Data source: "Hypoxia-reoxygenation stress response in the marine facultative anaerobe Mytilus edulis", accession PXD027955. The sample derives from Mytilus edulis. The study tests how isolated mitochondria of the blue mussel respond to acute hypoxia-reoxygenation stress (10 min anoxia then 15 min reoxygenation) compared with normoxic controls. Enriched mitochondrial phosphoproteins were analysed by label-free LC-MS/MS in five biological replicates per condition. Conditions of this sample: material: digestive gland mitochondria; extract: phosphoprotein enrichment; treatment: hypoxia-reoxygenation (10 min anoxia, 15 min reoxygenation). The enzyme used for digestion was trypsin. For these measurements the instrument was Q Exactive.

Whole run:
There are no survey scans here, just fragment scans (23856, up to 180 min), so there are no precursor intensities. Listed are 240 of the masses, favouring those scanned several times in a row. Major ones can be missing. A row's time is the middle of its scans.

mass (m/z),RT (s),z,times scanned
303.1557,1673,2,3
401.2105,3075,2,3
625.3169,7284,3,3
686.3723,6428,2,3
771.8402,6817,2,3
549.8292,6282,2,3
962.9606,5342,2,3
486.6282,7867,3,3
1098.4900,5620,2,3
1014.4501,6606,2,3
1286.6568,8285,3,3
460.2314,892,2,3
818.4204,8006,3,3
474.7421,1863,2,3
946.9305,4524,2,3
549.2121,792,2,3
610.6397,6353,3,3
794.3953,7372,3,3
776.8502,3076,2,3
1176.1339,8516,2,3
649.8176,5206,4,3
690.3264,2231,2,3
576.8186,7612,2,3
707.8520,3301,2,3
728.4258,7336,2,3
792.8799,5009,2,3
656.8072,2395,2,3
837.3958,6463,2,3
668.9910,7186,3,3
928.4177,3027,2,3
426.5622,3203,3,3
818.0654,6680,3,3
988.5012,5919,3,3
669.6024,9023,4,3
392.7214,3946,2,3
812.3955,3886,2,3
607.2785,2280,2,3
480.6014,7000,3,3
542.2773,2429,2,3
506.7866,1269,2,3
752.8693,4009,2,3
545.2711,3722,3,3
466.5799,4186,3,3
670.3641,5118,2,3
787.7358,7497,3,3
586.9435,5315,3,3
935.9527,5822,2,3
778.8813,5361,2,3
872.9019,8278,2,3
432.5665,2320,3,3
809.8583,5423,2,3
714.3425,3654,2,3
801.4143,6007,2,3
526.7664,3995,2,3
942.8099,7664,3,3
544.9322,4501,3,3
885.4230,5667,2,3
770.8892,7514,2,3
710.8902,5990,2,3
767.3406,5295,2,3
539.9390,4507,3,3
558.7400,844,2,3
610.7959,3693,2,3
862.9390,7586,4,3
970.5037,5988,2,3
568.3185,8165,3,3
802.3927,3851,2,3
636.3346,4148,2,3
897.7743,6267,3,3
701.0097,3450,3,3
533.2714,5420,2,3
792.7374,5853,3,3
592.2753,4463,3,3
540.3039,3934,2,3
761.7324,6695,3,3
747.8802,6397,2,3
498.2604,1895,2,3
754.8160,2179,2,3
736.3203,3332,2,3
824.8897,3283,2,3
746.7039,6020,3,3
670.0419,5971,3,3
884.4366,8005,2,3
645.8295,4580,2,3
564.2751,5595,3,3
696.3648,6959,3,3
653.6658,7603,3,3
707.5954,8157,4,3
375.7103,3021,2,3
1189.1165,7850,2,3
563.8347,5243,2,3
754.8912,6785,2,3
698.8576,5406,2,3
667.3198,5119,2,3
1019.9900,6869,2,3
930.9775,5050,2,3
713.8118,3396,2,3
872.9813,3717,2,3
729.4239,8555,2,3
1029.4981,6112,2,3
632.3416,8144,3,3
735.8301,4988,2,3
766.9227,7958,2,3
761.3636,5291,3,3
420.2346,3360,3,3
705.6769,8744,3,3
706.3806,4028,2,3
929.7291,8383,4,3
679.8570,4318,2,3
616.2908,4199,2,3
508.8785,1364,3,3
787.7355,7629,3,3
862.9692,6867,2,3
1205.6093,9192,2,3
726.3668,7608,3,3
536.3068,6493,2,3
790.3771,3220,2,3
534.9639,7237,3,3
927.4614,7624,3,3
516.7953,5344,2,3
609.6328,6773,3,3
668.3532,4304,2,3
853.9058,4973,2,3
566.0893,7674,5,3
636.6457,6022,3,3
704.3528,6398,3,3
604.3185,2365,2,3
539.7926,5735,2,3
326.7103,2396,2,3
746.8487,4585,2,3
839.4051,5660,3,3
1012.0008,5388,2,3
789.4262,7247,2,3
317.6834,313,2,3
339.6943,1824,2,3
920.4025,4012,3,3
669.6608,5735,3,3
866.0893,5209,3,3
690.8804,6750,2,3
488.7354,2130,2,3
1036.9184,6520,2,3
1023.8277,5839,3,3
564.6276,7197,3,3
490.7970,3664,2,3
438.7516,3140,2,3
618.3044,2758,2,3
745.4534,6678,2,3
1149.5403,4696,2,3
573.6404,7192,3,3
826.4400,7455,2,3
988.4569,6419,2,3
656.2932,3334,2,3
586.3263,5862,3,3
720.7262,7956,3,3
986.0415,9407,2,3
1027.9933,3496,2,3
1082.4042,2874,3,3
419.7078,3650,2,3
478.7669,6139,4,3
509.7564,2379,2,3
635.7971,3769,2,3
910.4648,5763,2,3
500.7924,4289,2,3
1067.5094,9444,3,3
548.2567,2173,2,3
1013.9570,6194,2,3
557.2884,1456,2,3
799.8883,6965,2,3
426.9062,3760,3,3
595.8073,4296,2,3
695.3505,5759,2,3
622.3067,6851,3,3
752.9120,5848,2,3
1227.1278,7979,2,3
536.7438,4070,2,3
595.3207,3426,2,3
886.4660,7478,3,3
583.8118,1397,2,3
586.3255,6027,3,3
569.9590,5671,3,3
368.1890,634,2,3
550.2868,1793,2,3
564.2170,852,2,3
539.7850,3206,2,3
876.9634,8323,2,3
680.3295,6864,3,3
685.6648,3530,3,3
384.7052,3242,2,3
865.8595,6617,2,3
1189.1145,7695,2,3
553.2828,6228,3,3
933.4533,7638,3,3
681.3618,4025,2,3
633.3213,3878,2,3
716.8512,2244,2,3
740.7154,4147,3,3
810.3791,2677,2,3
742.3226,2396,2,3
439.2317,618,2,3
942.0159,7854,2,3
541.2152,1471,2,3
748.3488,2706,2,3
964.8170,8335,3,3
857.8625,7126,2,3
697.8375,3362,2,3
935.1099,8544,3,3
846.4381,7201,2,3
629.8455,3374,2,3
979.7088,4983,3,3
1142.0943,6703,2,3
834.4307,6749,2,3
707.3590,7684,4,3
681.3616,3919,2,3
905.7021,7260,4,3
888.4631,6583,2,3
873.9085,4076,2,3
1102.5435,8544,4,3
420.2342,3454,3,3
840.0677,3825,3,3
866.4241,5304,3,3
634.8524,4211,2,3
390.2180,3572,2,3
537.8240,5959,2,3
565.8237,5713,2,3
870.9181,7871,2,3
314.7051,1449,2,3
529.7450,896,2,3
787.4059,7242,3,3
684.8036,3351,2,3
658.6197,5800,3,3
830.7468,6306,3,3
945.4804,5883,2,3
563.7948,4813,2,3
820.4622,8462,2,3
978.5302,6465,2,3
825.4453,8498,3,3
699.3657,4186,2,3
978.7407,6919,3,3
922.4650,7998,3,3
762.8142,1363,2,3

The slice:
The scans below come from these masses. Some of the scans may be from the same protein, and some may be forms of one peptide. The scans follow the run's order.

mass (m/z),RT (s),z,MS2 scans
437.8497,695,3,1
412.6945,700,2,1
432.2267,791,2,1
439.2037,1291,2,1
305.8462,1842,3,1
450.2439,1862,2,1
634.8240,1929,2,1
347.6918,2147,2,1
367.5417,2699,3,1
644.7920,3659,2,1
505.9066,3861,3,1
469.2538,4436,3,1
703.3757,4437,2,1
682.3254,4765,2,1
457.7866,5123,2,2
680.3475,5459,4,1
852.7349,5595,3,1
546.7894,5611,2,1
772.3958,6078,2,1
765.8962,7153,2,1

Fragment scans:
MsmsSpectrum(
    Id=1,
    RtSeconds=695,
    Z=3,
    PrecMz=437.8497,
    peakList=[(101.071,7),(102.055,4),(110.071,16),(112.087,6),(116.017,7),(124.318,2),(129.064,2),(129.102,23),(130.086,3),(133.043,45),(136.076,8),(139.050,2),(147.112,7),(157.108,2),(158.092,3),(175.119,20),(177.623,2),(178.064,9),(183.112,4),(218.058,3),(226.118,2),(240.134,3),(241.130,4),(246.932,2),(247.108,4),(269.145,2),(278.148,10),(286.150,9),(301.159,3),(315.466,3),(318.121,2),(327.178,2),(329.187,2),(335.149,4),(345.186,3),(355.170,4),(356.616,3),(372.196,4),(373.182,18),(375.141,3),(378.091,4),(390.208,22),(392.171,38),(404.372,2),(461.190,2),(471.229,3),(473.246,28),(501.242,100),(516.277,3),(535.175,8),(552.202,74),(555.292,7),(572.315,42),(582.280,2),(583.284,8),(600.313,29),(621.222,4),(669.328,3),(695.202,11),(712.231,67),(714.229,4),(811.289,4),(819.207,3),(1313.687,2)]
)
Marked peaks:
101.071,Imm-Q
102.055,Imm-E
112.087,Imm-R-NH3
133.043,Imm-C(cam)
157.108,y1-H2O
158.092,y1-NH3
175.119,y1
218.058,internal C[Carbamidomethyl]G
286.150,b2
318.121,y2-NH3
335.149,y2
345.186,a3
355.170,b3-H2O
356.616,y5++
373.182,b3
375.141,y3-NH3
378.091,internal C[Carbamidomethyl]C[Carbamidomethyl]G
392.171,y3
473.246,a4
501.242,b4
535.175,y4-NH3
552.202,y4
572.315,a5
583.284,b5-NH3
600.313,b5
695.202,y5-NH3
712.231,y5
811.289,y6
Interpretation: RESQVC[Carbamidomethyl]C[Carbamidomethyl]GC[Carbamidomethyl]R
Reliability: 0.99
From: THD domain-containing protein (MEDL_58070, A0A8S3UIX5)

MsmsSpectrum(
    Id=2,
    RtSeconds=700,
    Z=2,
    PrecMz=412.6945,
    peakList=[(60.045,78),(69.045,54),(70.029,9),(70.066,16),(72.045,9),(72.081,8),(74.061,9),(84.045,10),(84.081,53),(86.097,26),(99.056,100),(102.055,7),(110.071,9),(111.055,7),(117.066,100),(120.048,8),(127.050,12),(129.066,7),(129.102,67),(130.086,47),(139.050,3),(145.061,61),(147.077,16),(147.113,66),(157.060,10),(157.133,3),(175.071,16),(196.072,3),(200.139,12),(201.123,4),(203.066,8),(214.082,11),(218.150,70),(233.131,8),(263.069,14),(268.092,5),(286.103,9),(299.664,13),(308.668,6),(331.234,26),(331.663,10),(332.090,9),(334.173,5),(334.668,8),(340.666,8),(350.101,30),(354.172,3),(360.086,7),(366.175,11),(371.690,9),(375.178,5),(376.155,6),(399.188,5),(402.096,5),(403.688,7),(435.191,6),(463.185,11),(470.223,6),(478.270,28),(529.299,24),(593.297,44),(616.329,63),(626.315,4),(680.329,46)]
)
Marked peaks:
60.045,Imm-S
84.081,Imm-K-NH3
86.097,Imm-L/I
117.066,a2
127.050,b2-H2O
129.102,y1-H2O
130.086,y1-NH3
145.061,b2
147.077,internal SS-CO
147.113,y1
157.060,internal SS-H2O
175.071,internal SS
200.139,y2-H2O
201.123,y2-NH3
203.066,internal SD
214.082,b3-H2O
218.150,y2
263.069,internal DM[Oxidation]
308.668,y6-CH4SO++
331.234,y3
331.663,y6-H2O++
332.090,internal SDM[Oxidation]-H2O
340.666,y6++
350.101,internal SDM[Oxidation]
375.178,y7-H2O++
376.155,internal DM[Oxidation]I
403.688,prec-H2O++
463.185,internal SDM[Oxidation]I
478.270,y4
529.299,y5-CH4SO
593.297,y5
616.329,y6-CH4SO
680.329,y6
Interpretation: GSSDM[Oxidation]IAK
Reliability: 0.99
From: Delta-1-pyrroline-5-carboxylate synthase (MEDL_37784, A0A8S3T1Z1)

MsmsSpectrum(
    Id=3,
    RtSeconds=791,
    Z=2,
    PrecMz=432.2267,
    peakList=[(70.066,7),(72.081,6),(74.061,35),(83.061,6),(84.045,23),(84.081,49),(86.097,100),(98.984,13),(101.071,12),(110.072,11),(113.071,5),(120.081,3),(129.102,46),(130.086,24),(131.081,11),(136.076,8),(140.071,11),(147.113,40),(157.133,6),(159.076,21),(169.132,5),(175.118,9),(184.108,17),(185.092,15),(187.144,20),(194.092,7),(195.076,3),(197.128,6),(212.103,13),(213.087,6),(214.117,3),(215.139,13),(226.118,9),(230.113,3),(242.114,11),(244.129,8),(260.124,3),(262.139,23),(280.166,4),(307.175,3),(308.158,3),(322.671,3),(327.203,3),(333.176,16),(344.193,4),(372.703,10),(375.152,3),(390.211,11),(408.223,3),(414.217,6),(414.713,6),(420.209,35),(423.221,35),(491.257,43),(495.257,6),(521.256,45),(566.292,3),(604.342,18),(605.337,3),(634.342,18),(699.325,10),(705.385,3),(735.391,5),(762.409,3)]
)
Marked peaks:
74.061,Imm-T
84.045,Imm-Q-NH3
84.081,Imm-K-NH3
86.097,Imm-L/I
101.071,a1
129.102,y1-H2O
130.086,y1-NH3
131.081,internal SA-CO
147.113,y1
159.076,internal SA
187.144,internal TL-CO
197.128,internal TL-H2O
212.103,b2-H2O
213.087,b2-NH3
215.139,internal TL
230.113,b2
242.114,internal TSA-H2O
244.129,y2-H2O
260.124,internal TSA
262.139,y2
333.176,y3
375.152,internal TSAD
420.209,y4
423.221,prec-H2O++
521.256,y5
634.342,y6
699.325,b7-H2O
735.391,y7
Interpretation: QTLTSADK
Reliability: 0.99
From: Delta-1-pyrroline-5-carboxylate synthase (MEDL_37784, A0A8S3T1Z1)

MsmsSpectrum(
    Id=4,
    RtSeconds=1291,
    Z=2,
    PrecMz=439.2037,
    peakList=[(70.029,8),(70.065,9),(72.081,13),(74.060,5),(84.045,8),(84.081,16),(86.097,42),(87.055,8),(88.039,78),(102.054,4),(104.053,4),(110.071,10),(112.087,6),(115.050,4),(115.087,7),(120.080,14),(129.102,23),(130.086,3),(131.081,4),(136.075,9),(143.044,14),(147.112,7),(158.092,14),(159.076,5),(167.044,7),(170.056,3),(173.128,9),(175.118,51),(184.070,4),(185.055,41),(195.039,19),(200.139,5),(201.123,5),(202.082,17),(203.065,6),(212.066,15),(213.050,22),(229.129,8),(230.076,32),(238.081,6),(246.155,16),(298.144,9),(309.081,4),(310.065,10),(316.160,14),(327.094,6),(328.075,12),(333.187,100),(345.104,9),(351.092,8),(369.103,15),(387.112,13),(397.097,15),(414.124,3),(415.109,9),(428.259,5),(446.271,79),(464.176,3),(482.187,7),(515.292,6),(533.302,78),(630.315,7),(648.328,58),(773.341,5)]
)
Marked peaks:
86.097,Imm-L/I
87.055,Imm-N
88.039,a1
112.087,Imm-R-NH3
131.081,internal SA-CO
158.092,y1-NH3
159.076,internal SA
173.128,internal SL-CO
175.118,y1
185.055,internal DS-H2O
201.123,internal SL
202.082,a2
203.065,internal DS
212.066,b2-H2O
213.050,b2-NH3
229.129,y2-NH3
230.076,b2
246.155,y2
316.160,y3-NH3
327.094,b3-H2O
328.075,b3-NH3
333.187,y3
345.104,b3
414.124,b4-H2O
415.109,b4-NH3
428.259,y4-H2O
446.271,y4
515.292,y5-H2O
533.302,y5
630.315,y6-H2O
648.328,y6
Interpretation: DNDSLSAR
Reliability: 0.99
From: Delta-1-pyrroline-5-carboxylate synthase (MEDL_37784, A0A8S3T1Z1)

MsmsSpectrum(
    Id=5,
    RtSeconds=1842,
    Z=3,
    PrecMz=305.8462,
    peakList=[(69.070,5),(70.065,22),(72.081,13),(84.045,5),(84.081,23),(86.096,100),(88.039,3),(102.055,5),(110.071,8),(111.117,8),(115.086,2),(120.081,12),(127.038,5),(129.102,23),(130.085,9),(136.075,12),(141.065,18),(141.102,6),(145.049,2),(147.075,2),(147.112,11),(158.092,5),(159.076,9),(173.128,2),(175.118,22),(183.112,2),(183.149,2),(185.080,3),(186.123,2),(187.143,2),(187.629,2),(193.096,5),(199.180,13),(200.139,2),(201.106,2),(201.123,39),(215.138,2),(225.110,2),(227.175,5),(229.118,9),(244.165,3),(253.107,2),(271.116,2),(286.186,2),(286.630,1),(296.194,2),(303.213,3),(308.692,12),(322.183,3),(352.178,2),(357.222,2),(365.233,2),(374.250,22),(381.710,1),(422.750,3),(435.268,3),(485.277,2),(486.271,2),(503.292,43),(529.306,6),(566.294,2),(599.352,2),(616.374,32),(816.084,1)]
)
Marked peaks:
84.045,Imm-E-H2O
84.081,Imm-K-NH3
86.096,Imm-L/I
88.039,Imm-D
102.055,Imm-E
158.092,y1-NH3
159.076,a2
175.118,y1
187.629,y3++
199.180,internal LL-CO
200.139,internal AK
201.123,internal DL-CO
227.175,internal LL
229.118,internal DL
286.186,y2-NH3
303.213,y2
308.692,y5++
357.222,y3-NH3
365.233,y6++
374.250,y3
422.750,y7++
485.277,y4-H2O
503.292,y4
599.352,y5-NH3
616.374,y5
Interpretation: ADLLEAKR
Reliability: 0.99
From: Delta-1-pyrroline-5-carboxylate synthase (MEDL_37784, A0A8S3T1Z1)

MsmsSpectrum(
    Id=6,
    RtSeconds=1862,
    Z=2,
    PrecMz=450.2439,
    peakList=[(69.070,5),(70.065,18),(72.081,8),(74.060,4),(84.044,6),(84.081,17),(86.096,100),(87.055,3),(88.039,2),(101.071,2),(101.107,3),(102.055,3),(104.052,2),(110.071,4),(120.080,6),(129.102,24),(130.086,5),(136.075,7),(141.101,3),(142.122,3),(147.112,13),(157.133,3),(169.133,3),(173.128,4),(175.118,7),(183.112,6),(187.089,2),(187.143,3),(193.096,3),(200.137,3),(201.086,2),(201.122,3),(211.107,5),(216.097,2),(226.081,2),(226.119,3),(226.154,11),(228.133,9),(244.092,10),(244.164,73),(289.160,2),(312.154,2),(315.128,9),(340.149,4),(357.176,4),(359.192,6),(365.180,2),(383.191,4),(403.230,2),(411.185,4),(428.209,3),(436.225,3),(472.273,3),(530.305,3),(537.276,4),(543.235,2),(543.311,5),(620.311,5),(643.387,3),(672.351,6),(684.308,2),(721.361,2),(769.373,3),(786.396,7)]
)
Marked peaks:
70.065,Imm-P
84.081,Imm-K-NH3
86.096,Imm-L/I
88.039,Imm-D
101.107,Imm-K
129.102,y1-H2O
130.086,y1-NH3
147.112,y1
226.154,y2-H2O
244.164,y2
411.185,b4-NH3
428.209,b4
472.273,y4
543.235,b5
Interpretation: SPDKDIPK
Reliability: 0.95
From: DNA-directed primase/polymerase protein (MEDL_31170, A0A8S3SD62)

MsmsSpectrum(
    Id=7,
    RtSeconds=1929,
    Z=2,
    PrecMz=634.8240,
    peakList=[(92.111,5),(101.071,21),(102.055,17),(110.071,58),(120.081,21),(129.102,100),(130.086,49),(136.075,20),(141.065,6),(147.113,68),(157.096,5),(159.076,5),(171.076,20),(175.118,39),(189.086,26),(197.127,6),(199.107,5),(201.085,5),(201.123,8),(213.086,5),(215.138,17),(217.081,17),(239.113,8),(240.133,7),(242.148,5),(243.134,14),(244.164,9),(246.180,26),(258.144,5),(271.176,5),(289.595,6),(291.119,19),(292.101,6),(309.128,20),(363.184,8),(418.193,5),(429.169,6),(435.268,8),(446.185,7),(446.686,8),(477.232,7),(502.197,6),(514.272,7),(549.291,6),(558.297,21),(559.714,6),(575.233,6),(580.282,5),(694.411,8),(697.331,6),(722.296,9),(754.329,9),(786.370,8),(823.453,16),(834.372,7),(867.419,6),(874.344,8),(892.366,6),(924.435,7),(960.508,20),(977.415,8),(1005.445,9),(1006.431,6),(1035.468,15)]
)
Marked peaks:
102.055,Imm-E
110.071,Imm-H
120.081,Imm-F
129.102,y1-H2O
130.086,y1-NH3
147.113,y1
171.076,internal TS-H2O
189.086,internal TS
201.123,internal SL
246.180,y2
291.119,b3-H2O
292.101,b3-NH3
309.128,b3
418.193,a4
429.169,b4-NH3
446.185,b4
446.686,b8-H2O++
549.291,y9++
575.233,b5
694.411,y6
722.296,b6
823.453,y7
892.366,b8-H2O
960.508,y8
1005.445,b9-H2O
1006.431,b9-NH3
Interpretation: GNHHEFTSLVK
Reliability: 0.99
From: VPS26 (MEDL_38990, A0A8S3SWG4)

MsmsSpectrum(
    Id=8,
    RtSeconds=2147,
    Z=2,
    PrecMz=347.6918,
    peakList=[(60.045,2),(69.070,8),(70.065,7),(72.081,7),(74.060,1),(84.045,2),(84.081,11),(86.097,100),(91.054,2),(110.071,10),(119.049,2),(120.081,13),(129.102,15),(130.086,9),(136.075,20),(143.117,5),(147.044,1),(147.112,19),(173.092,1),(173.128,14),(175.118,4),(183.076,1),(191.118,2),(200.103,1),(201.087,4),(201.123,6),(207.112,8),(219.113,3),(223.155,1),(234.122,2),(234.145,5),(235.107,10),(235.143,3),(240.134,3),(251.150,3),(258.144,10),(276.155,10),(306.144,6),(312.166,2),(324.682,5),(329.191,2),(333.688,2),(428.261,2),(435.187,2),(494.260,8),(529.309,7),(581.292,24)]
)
Marked peaks: none
Interpretation: no peptide assigned

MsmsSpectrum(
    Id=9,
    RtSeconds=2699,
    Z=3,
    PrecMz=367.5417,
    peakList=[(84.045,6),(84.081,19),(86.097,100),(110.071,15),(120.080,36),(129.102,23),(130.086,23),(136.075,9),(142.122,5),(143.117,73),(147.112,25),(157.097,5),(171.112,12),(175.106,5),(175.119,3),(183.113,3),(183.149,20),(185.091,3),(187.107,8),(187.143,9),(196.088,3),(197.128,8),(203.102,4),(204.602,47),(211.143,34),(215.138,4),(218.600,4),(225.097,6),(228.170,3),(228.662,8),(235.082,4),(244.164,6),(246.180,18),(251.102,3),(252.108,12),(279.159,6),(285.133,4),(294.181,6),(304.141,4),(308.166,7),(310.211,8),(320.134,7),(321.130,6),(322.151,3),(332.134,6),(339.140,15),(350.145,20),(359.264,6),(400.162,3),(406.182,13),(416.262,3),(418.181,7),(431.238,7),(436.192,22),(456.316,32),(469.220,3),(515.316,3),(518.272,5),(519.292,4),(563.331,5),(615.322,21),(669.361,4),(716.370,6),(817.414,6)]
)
Marked peaks:
84.081,Imm-K-NH3
86.097,Imm-L/I
110.071,Imm-H
120.080,Imm-F
129.102,y1-H2O
130.086,y1-NH3
143.117,a2
147.112,y1
157.097,internal PS-CO
171.112,b2
175.106,internal TT-CO
185.091,internal PS
187.143,internal IT-CO
197.128,internal IT-H2O
203.102,internal TT
215.138,internal IT
225.097,internal SH
285.133,internal HF
294.181,y2
304.141,internal PSH-H2O
308.166,y5++
322.151,internal PSH
431.238,y3
469.220,internal PSHF
518.272,y4
615.322,y5
716.370,y6
817.414,y7
Interpretation: GIITTPSHFK
Reliability: 0.99
From: Isocitrate dehydrogenase [NAD] subunit, mitochondrial (MEDL_6289, A0A8S3Q4Y3)

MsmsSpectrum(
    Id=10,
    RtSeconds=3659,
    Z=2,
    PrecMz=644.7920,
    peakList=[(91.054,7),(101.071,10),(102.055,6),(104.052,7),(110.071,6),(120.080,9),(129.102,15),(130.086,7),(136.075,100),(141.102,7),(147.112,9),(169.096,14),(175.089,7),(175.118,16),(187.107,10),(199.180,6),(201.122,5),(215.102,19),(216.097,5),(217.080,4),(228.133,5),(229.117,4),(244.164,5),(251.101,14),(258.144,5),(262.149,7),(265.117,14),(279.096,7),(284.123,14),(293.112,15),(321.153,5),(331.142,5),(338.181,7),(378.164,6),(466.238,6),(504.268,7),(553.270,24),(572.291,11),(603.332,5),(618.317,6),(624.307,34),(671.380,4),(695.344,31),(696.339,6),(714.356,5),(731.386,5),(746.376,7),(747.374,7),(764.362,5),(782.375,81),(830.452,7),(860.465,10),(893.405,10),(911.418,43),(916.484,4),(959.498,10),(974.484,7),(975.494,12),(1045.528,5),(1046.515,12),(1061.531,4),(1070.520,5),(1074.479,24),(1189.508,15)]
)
Marked peaks:
101.071,Imm-Q
102.055,Imm-E
136.075,Imm-Y
175.118,y1
187.107,a2
215.102,b2
216.097,internal SQ
217.080,internal ES
251.101,internal DY-CO
265.117,internal YE-CO
279.096,internal DY
293.112,internal YE
321.153,y2-NH3
338.181,y2
378.164,b3
466.238,y3
553.270,y4
624.307,y5
695.344,y6
764.362,y7-H2O
782.375,y7
893.405,y8-H2O
911.418,y8
1074.479,y9
1189.508,y10
Interpretation: VDYESAASQYR
Reliability: 0.99
From: SEL1 (MEDL_1720, A0A8S3PQL9)

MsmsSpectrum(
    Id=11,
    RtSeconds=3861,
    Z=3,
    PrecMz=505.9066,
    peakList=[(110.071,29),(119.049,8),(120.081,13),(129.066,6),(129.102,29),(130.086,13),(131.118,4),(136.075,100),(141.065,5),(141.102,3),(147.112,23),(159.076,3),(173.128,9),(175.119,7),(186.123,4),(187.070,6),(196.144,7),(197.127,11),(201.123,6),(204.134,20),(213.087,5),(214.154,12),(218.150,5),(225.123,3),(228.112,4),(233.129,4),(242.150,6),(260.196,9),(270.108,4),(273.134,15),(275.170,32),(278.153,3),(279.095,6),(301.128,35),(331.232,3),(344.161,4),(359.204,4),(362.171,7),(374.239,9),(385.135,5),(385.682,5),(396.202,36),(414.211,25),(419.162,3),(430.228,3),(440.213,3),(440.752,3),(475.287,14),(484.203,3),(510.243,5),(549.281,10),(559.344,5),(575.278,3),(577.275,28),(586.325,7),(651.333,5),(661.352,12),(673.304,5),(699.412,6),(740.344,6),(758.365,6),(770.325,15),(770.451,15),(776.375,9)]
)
Marked peaks:
110.071,Imm-H
129.066,internal AG
129.102,y1-H2O
130.086,y1-NH3
136.075,Imm-Y
147.112,y1
159.076,internal GE-CO
173.128,internal TV-CO
186.123,y2-H2O
187.070,internal GE
201.123,internal TV
204.134,y2
273.134,a2
275.170,y3
279.095,internal YD
301.128,b2
374.239,y4
396.202,b3-H2O
414.211,b3
475.287,y5
549.281,a4
577.275,b4
661.352,y7
740.344,b5
758.365,y8-H2O
776.375,y8
Interpretation: HYLYYDGETVAGK
Reliability: 0.99
From: VPS26 (MEDL_38990, A0A8S3SWG4)

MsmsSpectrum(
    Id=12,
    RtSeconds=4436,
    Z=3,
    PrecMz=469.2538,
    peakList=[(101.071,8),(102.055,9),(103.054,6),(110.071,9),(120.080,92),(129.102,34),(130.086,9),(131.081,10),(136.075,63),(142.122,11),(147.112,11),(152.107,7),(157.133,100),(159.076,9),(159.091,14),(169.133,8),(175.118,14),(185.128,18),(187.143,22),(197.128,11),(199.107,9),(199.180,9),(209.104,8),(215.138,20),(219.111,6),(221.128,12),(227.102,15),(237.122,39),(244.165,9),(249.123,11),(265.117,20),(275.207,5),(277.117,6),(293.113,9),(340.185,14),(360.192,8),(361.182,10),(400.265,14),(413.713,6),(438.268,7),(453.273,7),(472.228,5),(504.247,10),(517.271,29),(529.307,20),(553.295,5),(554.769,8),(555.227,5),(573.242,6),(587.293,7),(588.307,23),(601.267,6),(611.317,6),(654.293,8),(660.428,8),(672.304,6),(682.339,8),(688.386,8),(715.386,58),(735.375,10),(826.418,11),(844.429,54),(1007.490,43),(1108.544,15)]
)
Marked peaks:
102.055,Imm-E
129.102,y1-H2O
130.086,y1-NH3
136.075,Imm-Y
147.112,y1
157.133,a2
159.091,Imm-W
185.128,b2
187.143,internal LT-CO
197.128,internal LT-H2O
215.138,internal LT
237.122,internal TY-CO
244.165,y2
265.117,internal TY
293.113,internal YE
400.265,y3
413.713,y6-H2O++
472.228,internal WER
504.247,y7++
529.307,y4
554.769,y8++
601.267,internal EWER
611.317,y9++
715.386,y5
826.418,y6-H2O
844.429,y6
1007.490,y7
1108.544,y8
Interpretation: AILTYEWERPK
Reliability: 0.99
From: Protein NATD1 (MEDL_37163, A0A8S3SWA7)

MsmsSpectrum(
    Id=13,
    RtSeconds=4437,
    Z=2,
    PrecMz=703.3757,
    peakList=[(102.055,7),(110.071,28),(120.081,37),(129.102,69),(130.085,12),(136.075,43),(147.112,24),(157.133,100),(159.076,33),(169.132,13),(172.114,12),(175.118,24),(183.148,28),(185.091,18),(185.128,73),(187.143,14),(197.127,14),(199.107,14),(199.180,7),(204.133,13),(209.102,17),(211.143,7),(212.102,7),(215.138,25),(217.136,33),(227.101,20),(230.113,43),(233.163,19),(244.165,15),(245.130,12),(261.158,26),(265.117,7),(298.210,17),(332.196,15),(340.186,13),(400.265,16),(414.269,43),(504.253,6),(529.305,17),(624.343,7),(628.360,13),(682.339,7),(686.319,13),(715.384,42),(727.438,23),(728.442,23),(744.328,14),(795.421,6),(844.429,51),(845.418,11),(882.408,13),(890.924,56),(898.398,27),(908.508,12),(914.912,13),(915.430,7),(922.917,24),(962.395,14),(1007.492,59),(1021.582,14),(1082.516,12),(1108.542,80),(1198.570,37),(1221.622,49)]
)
Same neutral mass as scan 12, in a different charge state and at about the same time. The peaks in common include that scan's y2, y3, y4, y5, y6, y7, y7++ and y8.
Marked peaks:
102.055,Imm-E
129.102,y1-H2O
130.085,y1-NH3
136.075,Imm-Y
147.112,y1
157.133,a2
185.128,b2
244.165,y2
298.210,b3
400.265,y3
504.253,y7++
529.305,y4
715.384,y5
844.429,y6
1007.492,y7
1108.542,y8
1221.622,y9
Interpretation: AILTYEWERPK
Reliability: 0.99
From: Protein NATD1 (MEDL_37163, A0A8S3SWA7)

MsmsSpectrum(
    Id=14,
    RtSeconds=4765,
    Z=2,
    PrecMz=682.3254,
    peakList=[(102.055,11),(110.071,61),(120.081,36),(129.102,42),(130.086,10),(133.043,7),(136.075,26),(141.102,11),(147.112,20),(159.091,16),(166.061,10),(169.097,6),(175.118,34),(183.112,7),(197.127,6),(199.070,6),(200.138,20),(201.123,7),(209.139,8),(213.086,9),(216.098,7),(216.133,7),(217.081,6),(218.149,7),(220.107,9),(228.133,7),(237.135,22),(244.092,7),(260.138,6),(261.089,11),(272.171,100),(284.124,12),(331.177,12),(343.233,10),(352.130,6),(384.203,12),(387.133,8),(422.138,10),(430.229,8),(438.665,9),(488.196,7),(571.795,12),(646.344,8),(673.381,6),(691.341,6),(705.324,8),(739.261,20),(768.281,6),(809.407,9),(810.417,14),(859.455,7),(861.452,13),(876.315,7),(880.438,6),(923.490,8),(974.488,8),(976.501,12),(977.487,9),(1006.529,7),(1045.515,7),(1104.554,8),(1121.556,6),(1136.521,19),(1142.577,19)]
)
Marked peaks:
102.055,Imm-E
133.043,Imm-C(cam)
175.118,y1
200.138,a2
228.133,b2
705.324,y5
976.501,y8
1136.521,y9
Interpretation: NLC[Carbamidomethyl]GTLNELC[Propionamide]R
Reliability: 0.35
From: Delta-1-pyrroline-5-carboxylate synthase (MEDL_37784, A0A8S3T1Z1), if the peptide is right

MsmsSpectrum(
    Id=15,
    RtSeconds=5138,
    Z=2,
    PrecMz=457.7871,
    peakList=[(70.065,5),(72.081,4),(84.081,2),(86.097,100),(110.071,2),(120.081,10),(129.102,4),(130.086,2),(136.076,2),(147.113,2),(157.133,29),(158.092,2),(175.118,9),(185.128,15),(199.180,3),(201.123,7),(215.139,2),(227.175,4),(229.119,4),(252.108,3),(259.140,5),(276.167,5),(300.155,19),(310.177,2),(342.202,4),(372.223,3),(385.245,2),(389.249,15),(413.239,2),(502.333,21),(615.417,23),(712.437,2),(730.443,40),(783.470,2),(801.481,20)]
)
Marked peaks:
86.097,Imm-L/I
157.133,a2
158.092,y1-NH3
175.118,y1
185.128,b2
199.180,internal LL-CO
201.123,internal DL-CO
215.139,internal LT
227.175,internal LL
229.119,internal DL
259.140,y2-NH3
276.167,y2
300.155,b3
342.202,internal DLL
372.223,y3-NH3
385.245,a4
389.249,y3
413.239,b4
502.333,y4
615.417,y5
712.437,y6-H2O
730.443,y6
783.470,y7-H2O
801.481,y7
Interpretation: LADLLLTR
Reliability: 0.99
From: Delta-1-pyrroline-5-carboxylate synthase (MEDL_37784, A0A8S3T1Z1)

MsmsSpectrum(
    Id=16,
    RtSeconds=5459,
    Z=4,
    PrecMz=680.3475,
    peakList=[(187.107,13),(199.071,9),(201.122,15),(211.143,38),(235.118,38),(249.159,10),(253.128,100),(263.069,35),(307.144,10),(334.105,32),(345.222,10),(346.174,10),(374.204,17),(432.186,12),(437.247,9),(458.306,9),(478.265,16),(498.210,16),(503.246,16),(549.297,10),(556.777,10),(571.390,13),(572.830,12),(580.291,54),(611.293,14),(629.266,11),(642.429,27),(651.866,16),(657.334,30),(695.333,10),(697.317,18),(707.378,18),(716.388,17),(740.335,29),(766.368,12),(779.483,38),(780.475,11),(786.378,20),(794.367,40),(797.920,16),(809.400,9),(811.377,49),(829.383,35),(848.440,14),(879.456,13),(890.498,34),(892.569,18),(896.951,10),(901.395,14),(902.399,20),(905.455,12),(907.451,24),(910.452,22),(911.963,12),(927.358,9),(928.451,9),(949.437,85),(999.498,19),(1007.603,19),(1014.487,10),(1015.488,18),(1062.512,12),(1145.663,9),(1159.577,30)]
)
Marked peaks: none
Interpretation: unassigned

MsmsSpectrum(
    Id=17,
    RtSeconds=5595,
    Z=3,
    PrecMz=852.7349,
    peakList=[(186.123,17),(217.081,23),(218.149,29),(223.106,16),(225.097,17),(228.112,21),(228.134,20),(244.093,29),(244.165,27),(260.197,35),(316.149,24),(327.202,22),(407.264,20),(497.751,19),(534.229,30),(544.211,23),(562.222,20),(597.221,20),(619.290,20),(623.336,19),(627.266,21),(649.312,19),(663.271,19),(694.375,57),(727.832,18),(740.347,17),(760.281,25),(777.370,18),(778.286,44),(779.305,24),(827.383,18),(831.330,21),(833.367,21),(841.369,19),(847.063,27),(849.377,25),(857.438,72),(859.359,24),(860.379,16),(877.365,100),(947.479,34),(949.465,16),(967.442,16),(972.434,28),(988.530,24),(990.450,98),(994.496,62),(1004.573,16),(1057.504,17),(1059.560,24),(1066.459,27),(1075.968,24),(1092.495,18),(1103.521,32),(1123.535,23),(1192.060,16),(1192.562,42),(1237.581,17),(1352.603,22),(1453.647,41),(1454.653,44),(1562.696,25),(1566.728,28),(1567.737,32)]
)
Marked peaks:
217.081,internal TD
223.106,a2
225.097,internal SH
244.093,internal NE
260.197,y2
316.149,internal TDV
407.264,y3
497.751,y8++
534.229,a5
544.211,b5-H2O
562.222,b5
619.290,y10++
623.336,y5
663.271,b6
694.375,y6
760.281,b7-H2O
841.369,b15-H2O++
847.063,prec-NH3+++
857.438,y7
859.359,b8-H2O
877.365,b8
972.434,b9-H2O
990.450,b9
994.496,y8
1057.504,y18-H2O++
1066.459,b19-H2O++
1103.521,b10
1123.535,y9
1237.581,y10
1352.603,y11
1453.647,y12
1454.653,y12 13C
1562.696,b14
1566.728,y13
1567.737,y13 13C
Interpretation: YSSSHTDVIITDNEHYASEFLK
Reliability: 0.99
From: Delta-1-pyrroline-5-carboxylate synthase (MEDL_37784, A0A8S3T1Z1)

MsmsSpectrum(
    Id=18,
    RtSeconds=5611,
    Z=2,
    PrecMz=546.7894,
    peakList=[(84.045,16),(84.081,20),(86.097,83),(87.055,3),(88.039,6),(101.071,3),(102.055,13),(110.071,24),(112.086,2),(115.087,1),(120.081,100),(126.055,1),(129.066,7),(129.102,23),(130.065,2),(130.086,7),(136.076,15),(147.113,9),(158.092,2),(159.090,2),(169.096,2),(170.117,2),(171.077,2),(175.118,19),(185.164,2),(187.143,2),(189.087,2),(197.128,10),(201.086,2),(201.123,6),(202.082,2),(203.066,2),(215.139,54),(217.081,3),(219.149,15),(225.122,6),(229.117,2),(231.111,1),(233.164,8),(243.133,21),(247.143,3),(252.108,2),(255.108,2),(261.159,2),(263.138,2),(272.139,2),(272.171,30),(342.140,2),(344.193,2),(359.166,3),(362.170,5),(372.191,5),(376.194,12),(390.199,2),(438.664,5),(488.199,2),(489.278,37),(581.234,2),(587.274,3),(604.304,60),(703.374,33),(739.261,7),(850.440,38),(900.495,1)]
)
Marked peaks:
84.045,Imm-E-H2O
86.097,Imm-L/I
87.055,Imm-N
88.039,Imm-D
102.055,a1
112.086,Imm-R-NH3
120.081,Imm-F
158.092,y1-NH3
175.118,y1
201.123,internal LS
202.082,internal SN
215.139,a2
219.149,internal FV-CO
225.122,b2-H2O
229.117,internal DL
233.164,internal LF-CO
243.133,b2
247.143,internal FV
261.159,internal LF
272.139,y2-NH3
359.166,y3-NH3
362.170,internal FVD
372.191,b3-H2O
376.194,y3
390.199,b3
587.274,y5-NH3
604.304,b5
703.374,y6
850.440,y7
Interpretation: ELFVDLSNR
Reliability: 0.99
From: SEL1 (MEDL_1720, A0A8S3PQL9)

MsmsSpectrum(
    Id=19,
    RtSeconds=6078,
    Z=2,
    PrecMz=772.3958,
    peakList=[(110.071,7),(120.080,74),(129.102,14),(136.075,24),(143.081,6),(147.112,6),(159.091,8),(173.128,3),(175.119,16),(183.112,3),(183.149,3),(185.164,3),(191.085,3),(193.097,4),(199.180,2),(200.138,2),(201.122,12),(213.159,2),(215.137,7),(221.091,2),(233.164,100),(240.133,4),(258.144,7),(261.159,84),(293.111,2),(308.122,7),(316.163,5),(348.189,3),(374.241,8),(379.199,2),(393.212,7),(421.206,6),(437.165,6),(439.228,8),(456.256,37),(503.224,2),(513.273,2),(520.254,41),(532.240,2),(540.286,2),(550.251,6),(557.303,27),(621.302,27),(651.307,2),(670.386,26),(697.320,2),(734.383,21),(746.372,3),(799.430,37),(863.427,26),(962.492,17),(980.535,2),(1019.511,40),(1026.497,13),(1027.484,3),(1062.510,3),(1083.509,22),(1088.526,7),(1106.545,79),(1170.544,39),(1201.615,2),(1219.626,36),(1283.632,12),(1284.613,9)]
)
Marked peaks:
120.080,Imm-F
136.075,Imm-Y
173.128,internal LS-CO
175.119,y1
183.112,internal LS-H2O
193.097,internal GY-CO
201.122,internal LS
215.137,internal LT
221.091,internal GY
233.164,a2
240.133,internal LSG-H2O
258.144,internal LSG
261.159,b2
293.111,internal YE
308.122,internal SGY
348.189,internal FLS
374.241,b3
421.206,internal LSGY
437.165,internal SGYE
456.256,y4-CH4SO
503.224,y4-NH3
520.254,y4
557.303,y5-CH4SO
621.302,y5
670.386,y6-CH4SO
734.383,y6
799.430,y7-CH4SO
863.427,y7
962.492,y8-CH4SO
1019.511,y9-CH4SO
1026.497,y8
1083.509,y9
1106.545,y10-CH4SO
1170.544,y10
1219.626,y11-CH4SO
1283.632,y11
Interpretation: LFLSGYELTPTM[Oxidation]R
Reliability: 0.99
From: VPS26 (MEDL_38990, A0A8S3SWG4)

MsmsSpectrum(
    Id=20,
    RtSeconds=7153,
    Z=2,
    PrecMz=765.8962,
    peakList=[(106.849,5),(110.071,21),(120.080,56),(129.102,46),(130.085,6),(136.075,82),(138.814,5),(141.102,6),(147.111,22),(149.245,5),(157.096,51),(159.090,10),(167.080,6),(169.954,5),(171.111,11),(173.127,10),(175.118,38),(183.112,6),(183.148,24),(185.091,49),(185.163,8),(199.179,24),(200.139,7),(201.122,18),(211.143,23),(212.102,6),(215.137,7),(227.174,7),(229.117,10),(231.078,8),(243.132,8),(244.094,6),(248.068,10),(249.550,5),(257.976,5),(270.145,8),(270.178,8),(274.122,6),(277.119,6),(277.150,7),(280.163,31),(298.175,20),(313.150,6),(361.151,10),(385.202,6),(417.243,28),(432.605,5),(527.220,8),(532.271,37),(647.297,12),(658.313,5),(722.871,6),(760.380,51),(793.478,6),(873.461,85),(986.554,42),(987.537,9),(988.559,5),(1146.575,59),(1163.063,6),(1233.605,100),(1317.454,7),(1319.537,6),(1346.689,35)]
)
Marked peaks:
157.096,a2
167.080,b2-H2O
173.127,internal LS-CO
175.118,y1
183.112,internal LS-H2O
183.148,internal PL-CO
185.091,b2
199.179,internal II-CO
201.122,internal LS
211.143,internal PL
215.137,internal IE-CO
227.174,internal II
229.117,internal ID
243.132,internal IE
248.068,internal SC[Carbamidomethyl]
270.178,a3
274.122,internal C[Carbamidomethyl]I
280.163,b3-H2O
298.175,b3
361.151,internal LSC[Carbamidomethyl]
385.202,b4
417.243,y3
527.220,b5-H2O
532.271,y4
647.297,y5
658.313,b6
760.380,y6
873.461,y7
986.554,y8
1146.575,y9
1233.605,y10
1346.689,y11
Interpretation: SPLSC[Carbamidomethyl]IIIDDIER
Reliability: 0.99
From: Vesicle-fusing ATPase (MEDL_66060, A0A8S3VEG0)

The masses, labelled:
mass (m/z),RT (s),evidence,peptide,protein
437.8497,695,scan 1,RESQVC[Carbamidomethyl]C[Carbamidomethyl]GC[Carbamidomethyl]R,THD domain-containing protein (A0A8S3UIX5)
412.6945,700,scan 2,GSSDM[Oxidation]IAK,Delta-1-pyrroline-5-carboxylate synthase (A0A8S3T1Z1)
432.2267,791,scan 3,QTLTSADK,Delta-1-pyrroline-5-carboxylate synthase (A0A8S3T1Z1)
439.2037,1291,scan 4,DNDSLSAR,Delta-1-pyrroline-5-carboxylate synthase (A0A8S3T1Z1)
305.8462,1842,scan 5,ADLLEAKR,Delta-1-pyrroline-5-carboxylate synthase (A0A8S3T1Z1)
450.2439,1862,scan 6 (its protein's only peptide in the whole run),SPDKDIPK,DNA-directed primase/polymerase protein (A0A8S3SD62) (rests on one peptide)
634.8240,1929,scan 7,GNHHEFTSLVK,VPS26 (A0A8S3SWG4)
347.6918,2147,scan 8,unknown,-
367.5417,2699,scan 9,GIITTPSHFK,"Isocitrate dehydrogenase [NAD] subunit, mitochondrial (A0A8S3Q4Y3)"
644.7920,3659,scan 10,VDYESAASQYR,SEL1 (A0A8S3PQL9)
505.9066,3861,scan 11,HYLYYDGETVAGK,VPS26 (A0A8S3SWG4)
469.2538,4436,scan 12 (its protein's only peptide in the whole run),AILTYEWERPK,Protein NATD1 (A0A8S3SWA7) (rests on one peptide)
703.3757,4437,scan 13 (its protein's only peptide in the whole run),AILTYEWERPK,Protein NATD1 (A0A8S3SWA7) (rests on one peptide)
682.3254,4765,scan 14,NLC[Carbamidomethyl]GTLNELC[Propionamide]R (only a guess),"Delta-1-pyrroline-5-carboxylate synthase (A0A8S3T1Z1), if the peptide is right"
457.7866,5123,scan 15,LADLLLTR,Delta-1-pyrroline-5-carboxylate synthase (A0A8S3T1Z1)
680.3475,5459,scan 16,unknown,-
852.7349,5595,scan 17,YSSSHTDVIITDNEHYASEFLK,Delta-1-pyrroline-5-carboxylate synthase (A0A8S3T1Z1)
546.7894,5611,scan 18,ELFVDLSNR,SEL1 (A0A8S3PQL9)
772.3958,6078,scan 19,LFLSGYELTPTM[Oxidation]R,VPS26 (A0A8S3SWG4)
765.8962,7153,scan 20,SPLSC[Carbamidomethyl]IIIDDIER,Vesicle-fusing ATPase (A0A8S3VEG0)

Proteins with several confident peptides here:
- Scans 2, 3, 4, 5, 15 and 17: 6 peptides of Delta-1-pyrroline-5-carboxylate synthase (MEDL_37784, A0A8S3T1Z1). These scans cover residues 90-97, 164-171, 265-272, 410-417, 531-538 and 588-609 of its 705 residues. Scan 14 may belong here too.
- Scans 7, 11 and 19: 3 peptides of VPS26 (MEDL_38990, A0A8S3SWG4). These scans cover residues 44-56, 88-98 and 255-267 of its 373 residues.
- Scans 10 and 18: 2 peptides of SEL1 (MEDL_1720, A0A8S3PQL9). These scans cover residues 760-768 and 1162-1172 of its 1284 residues.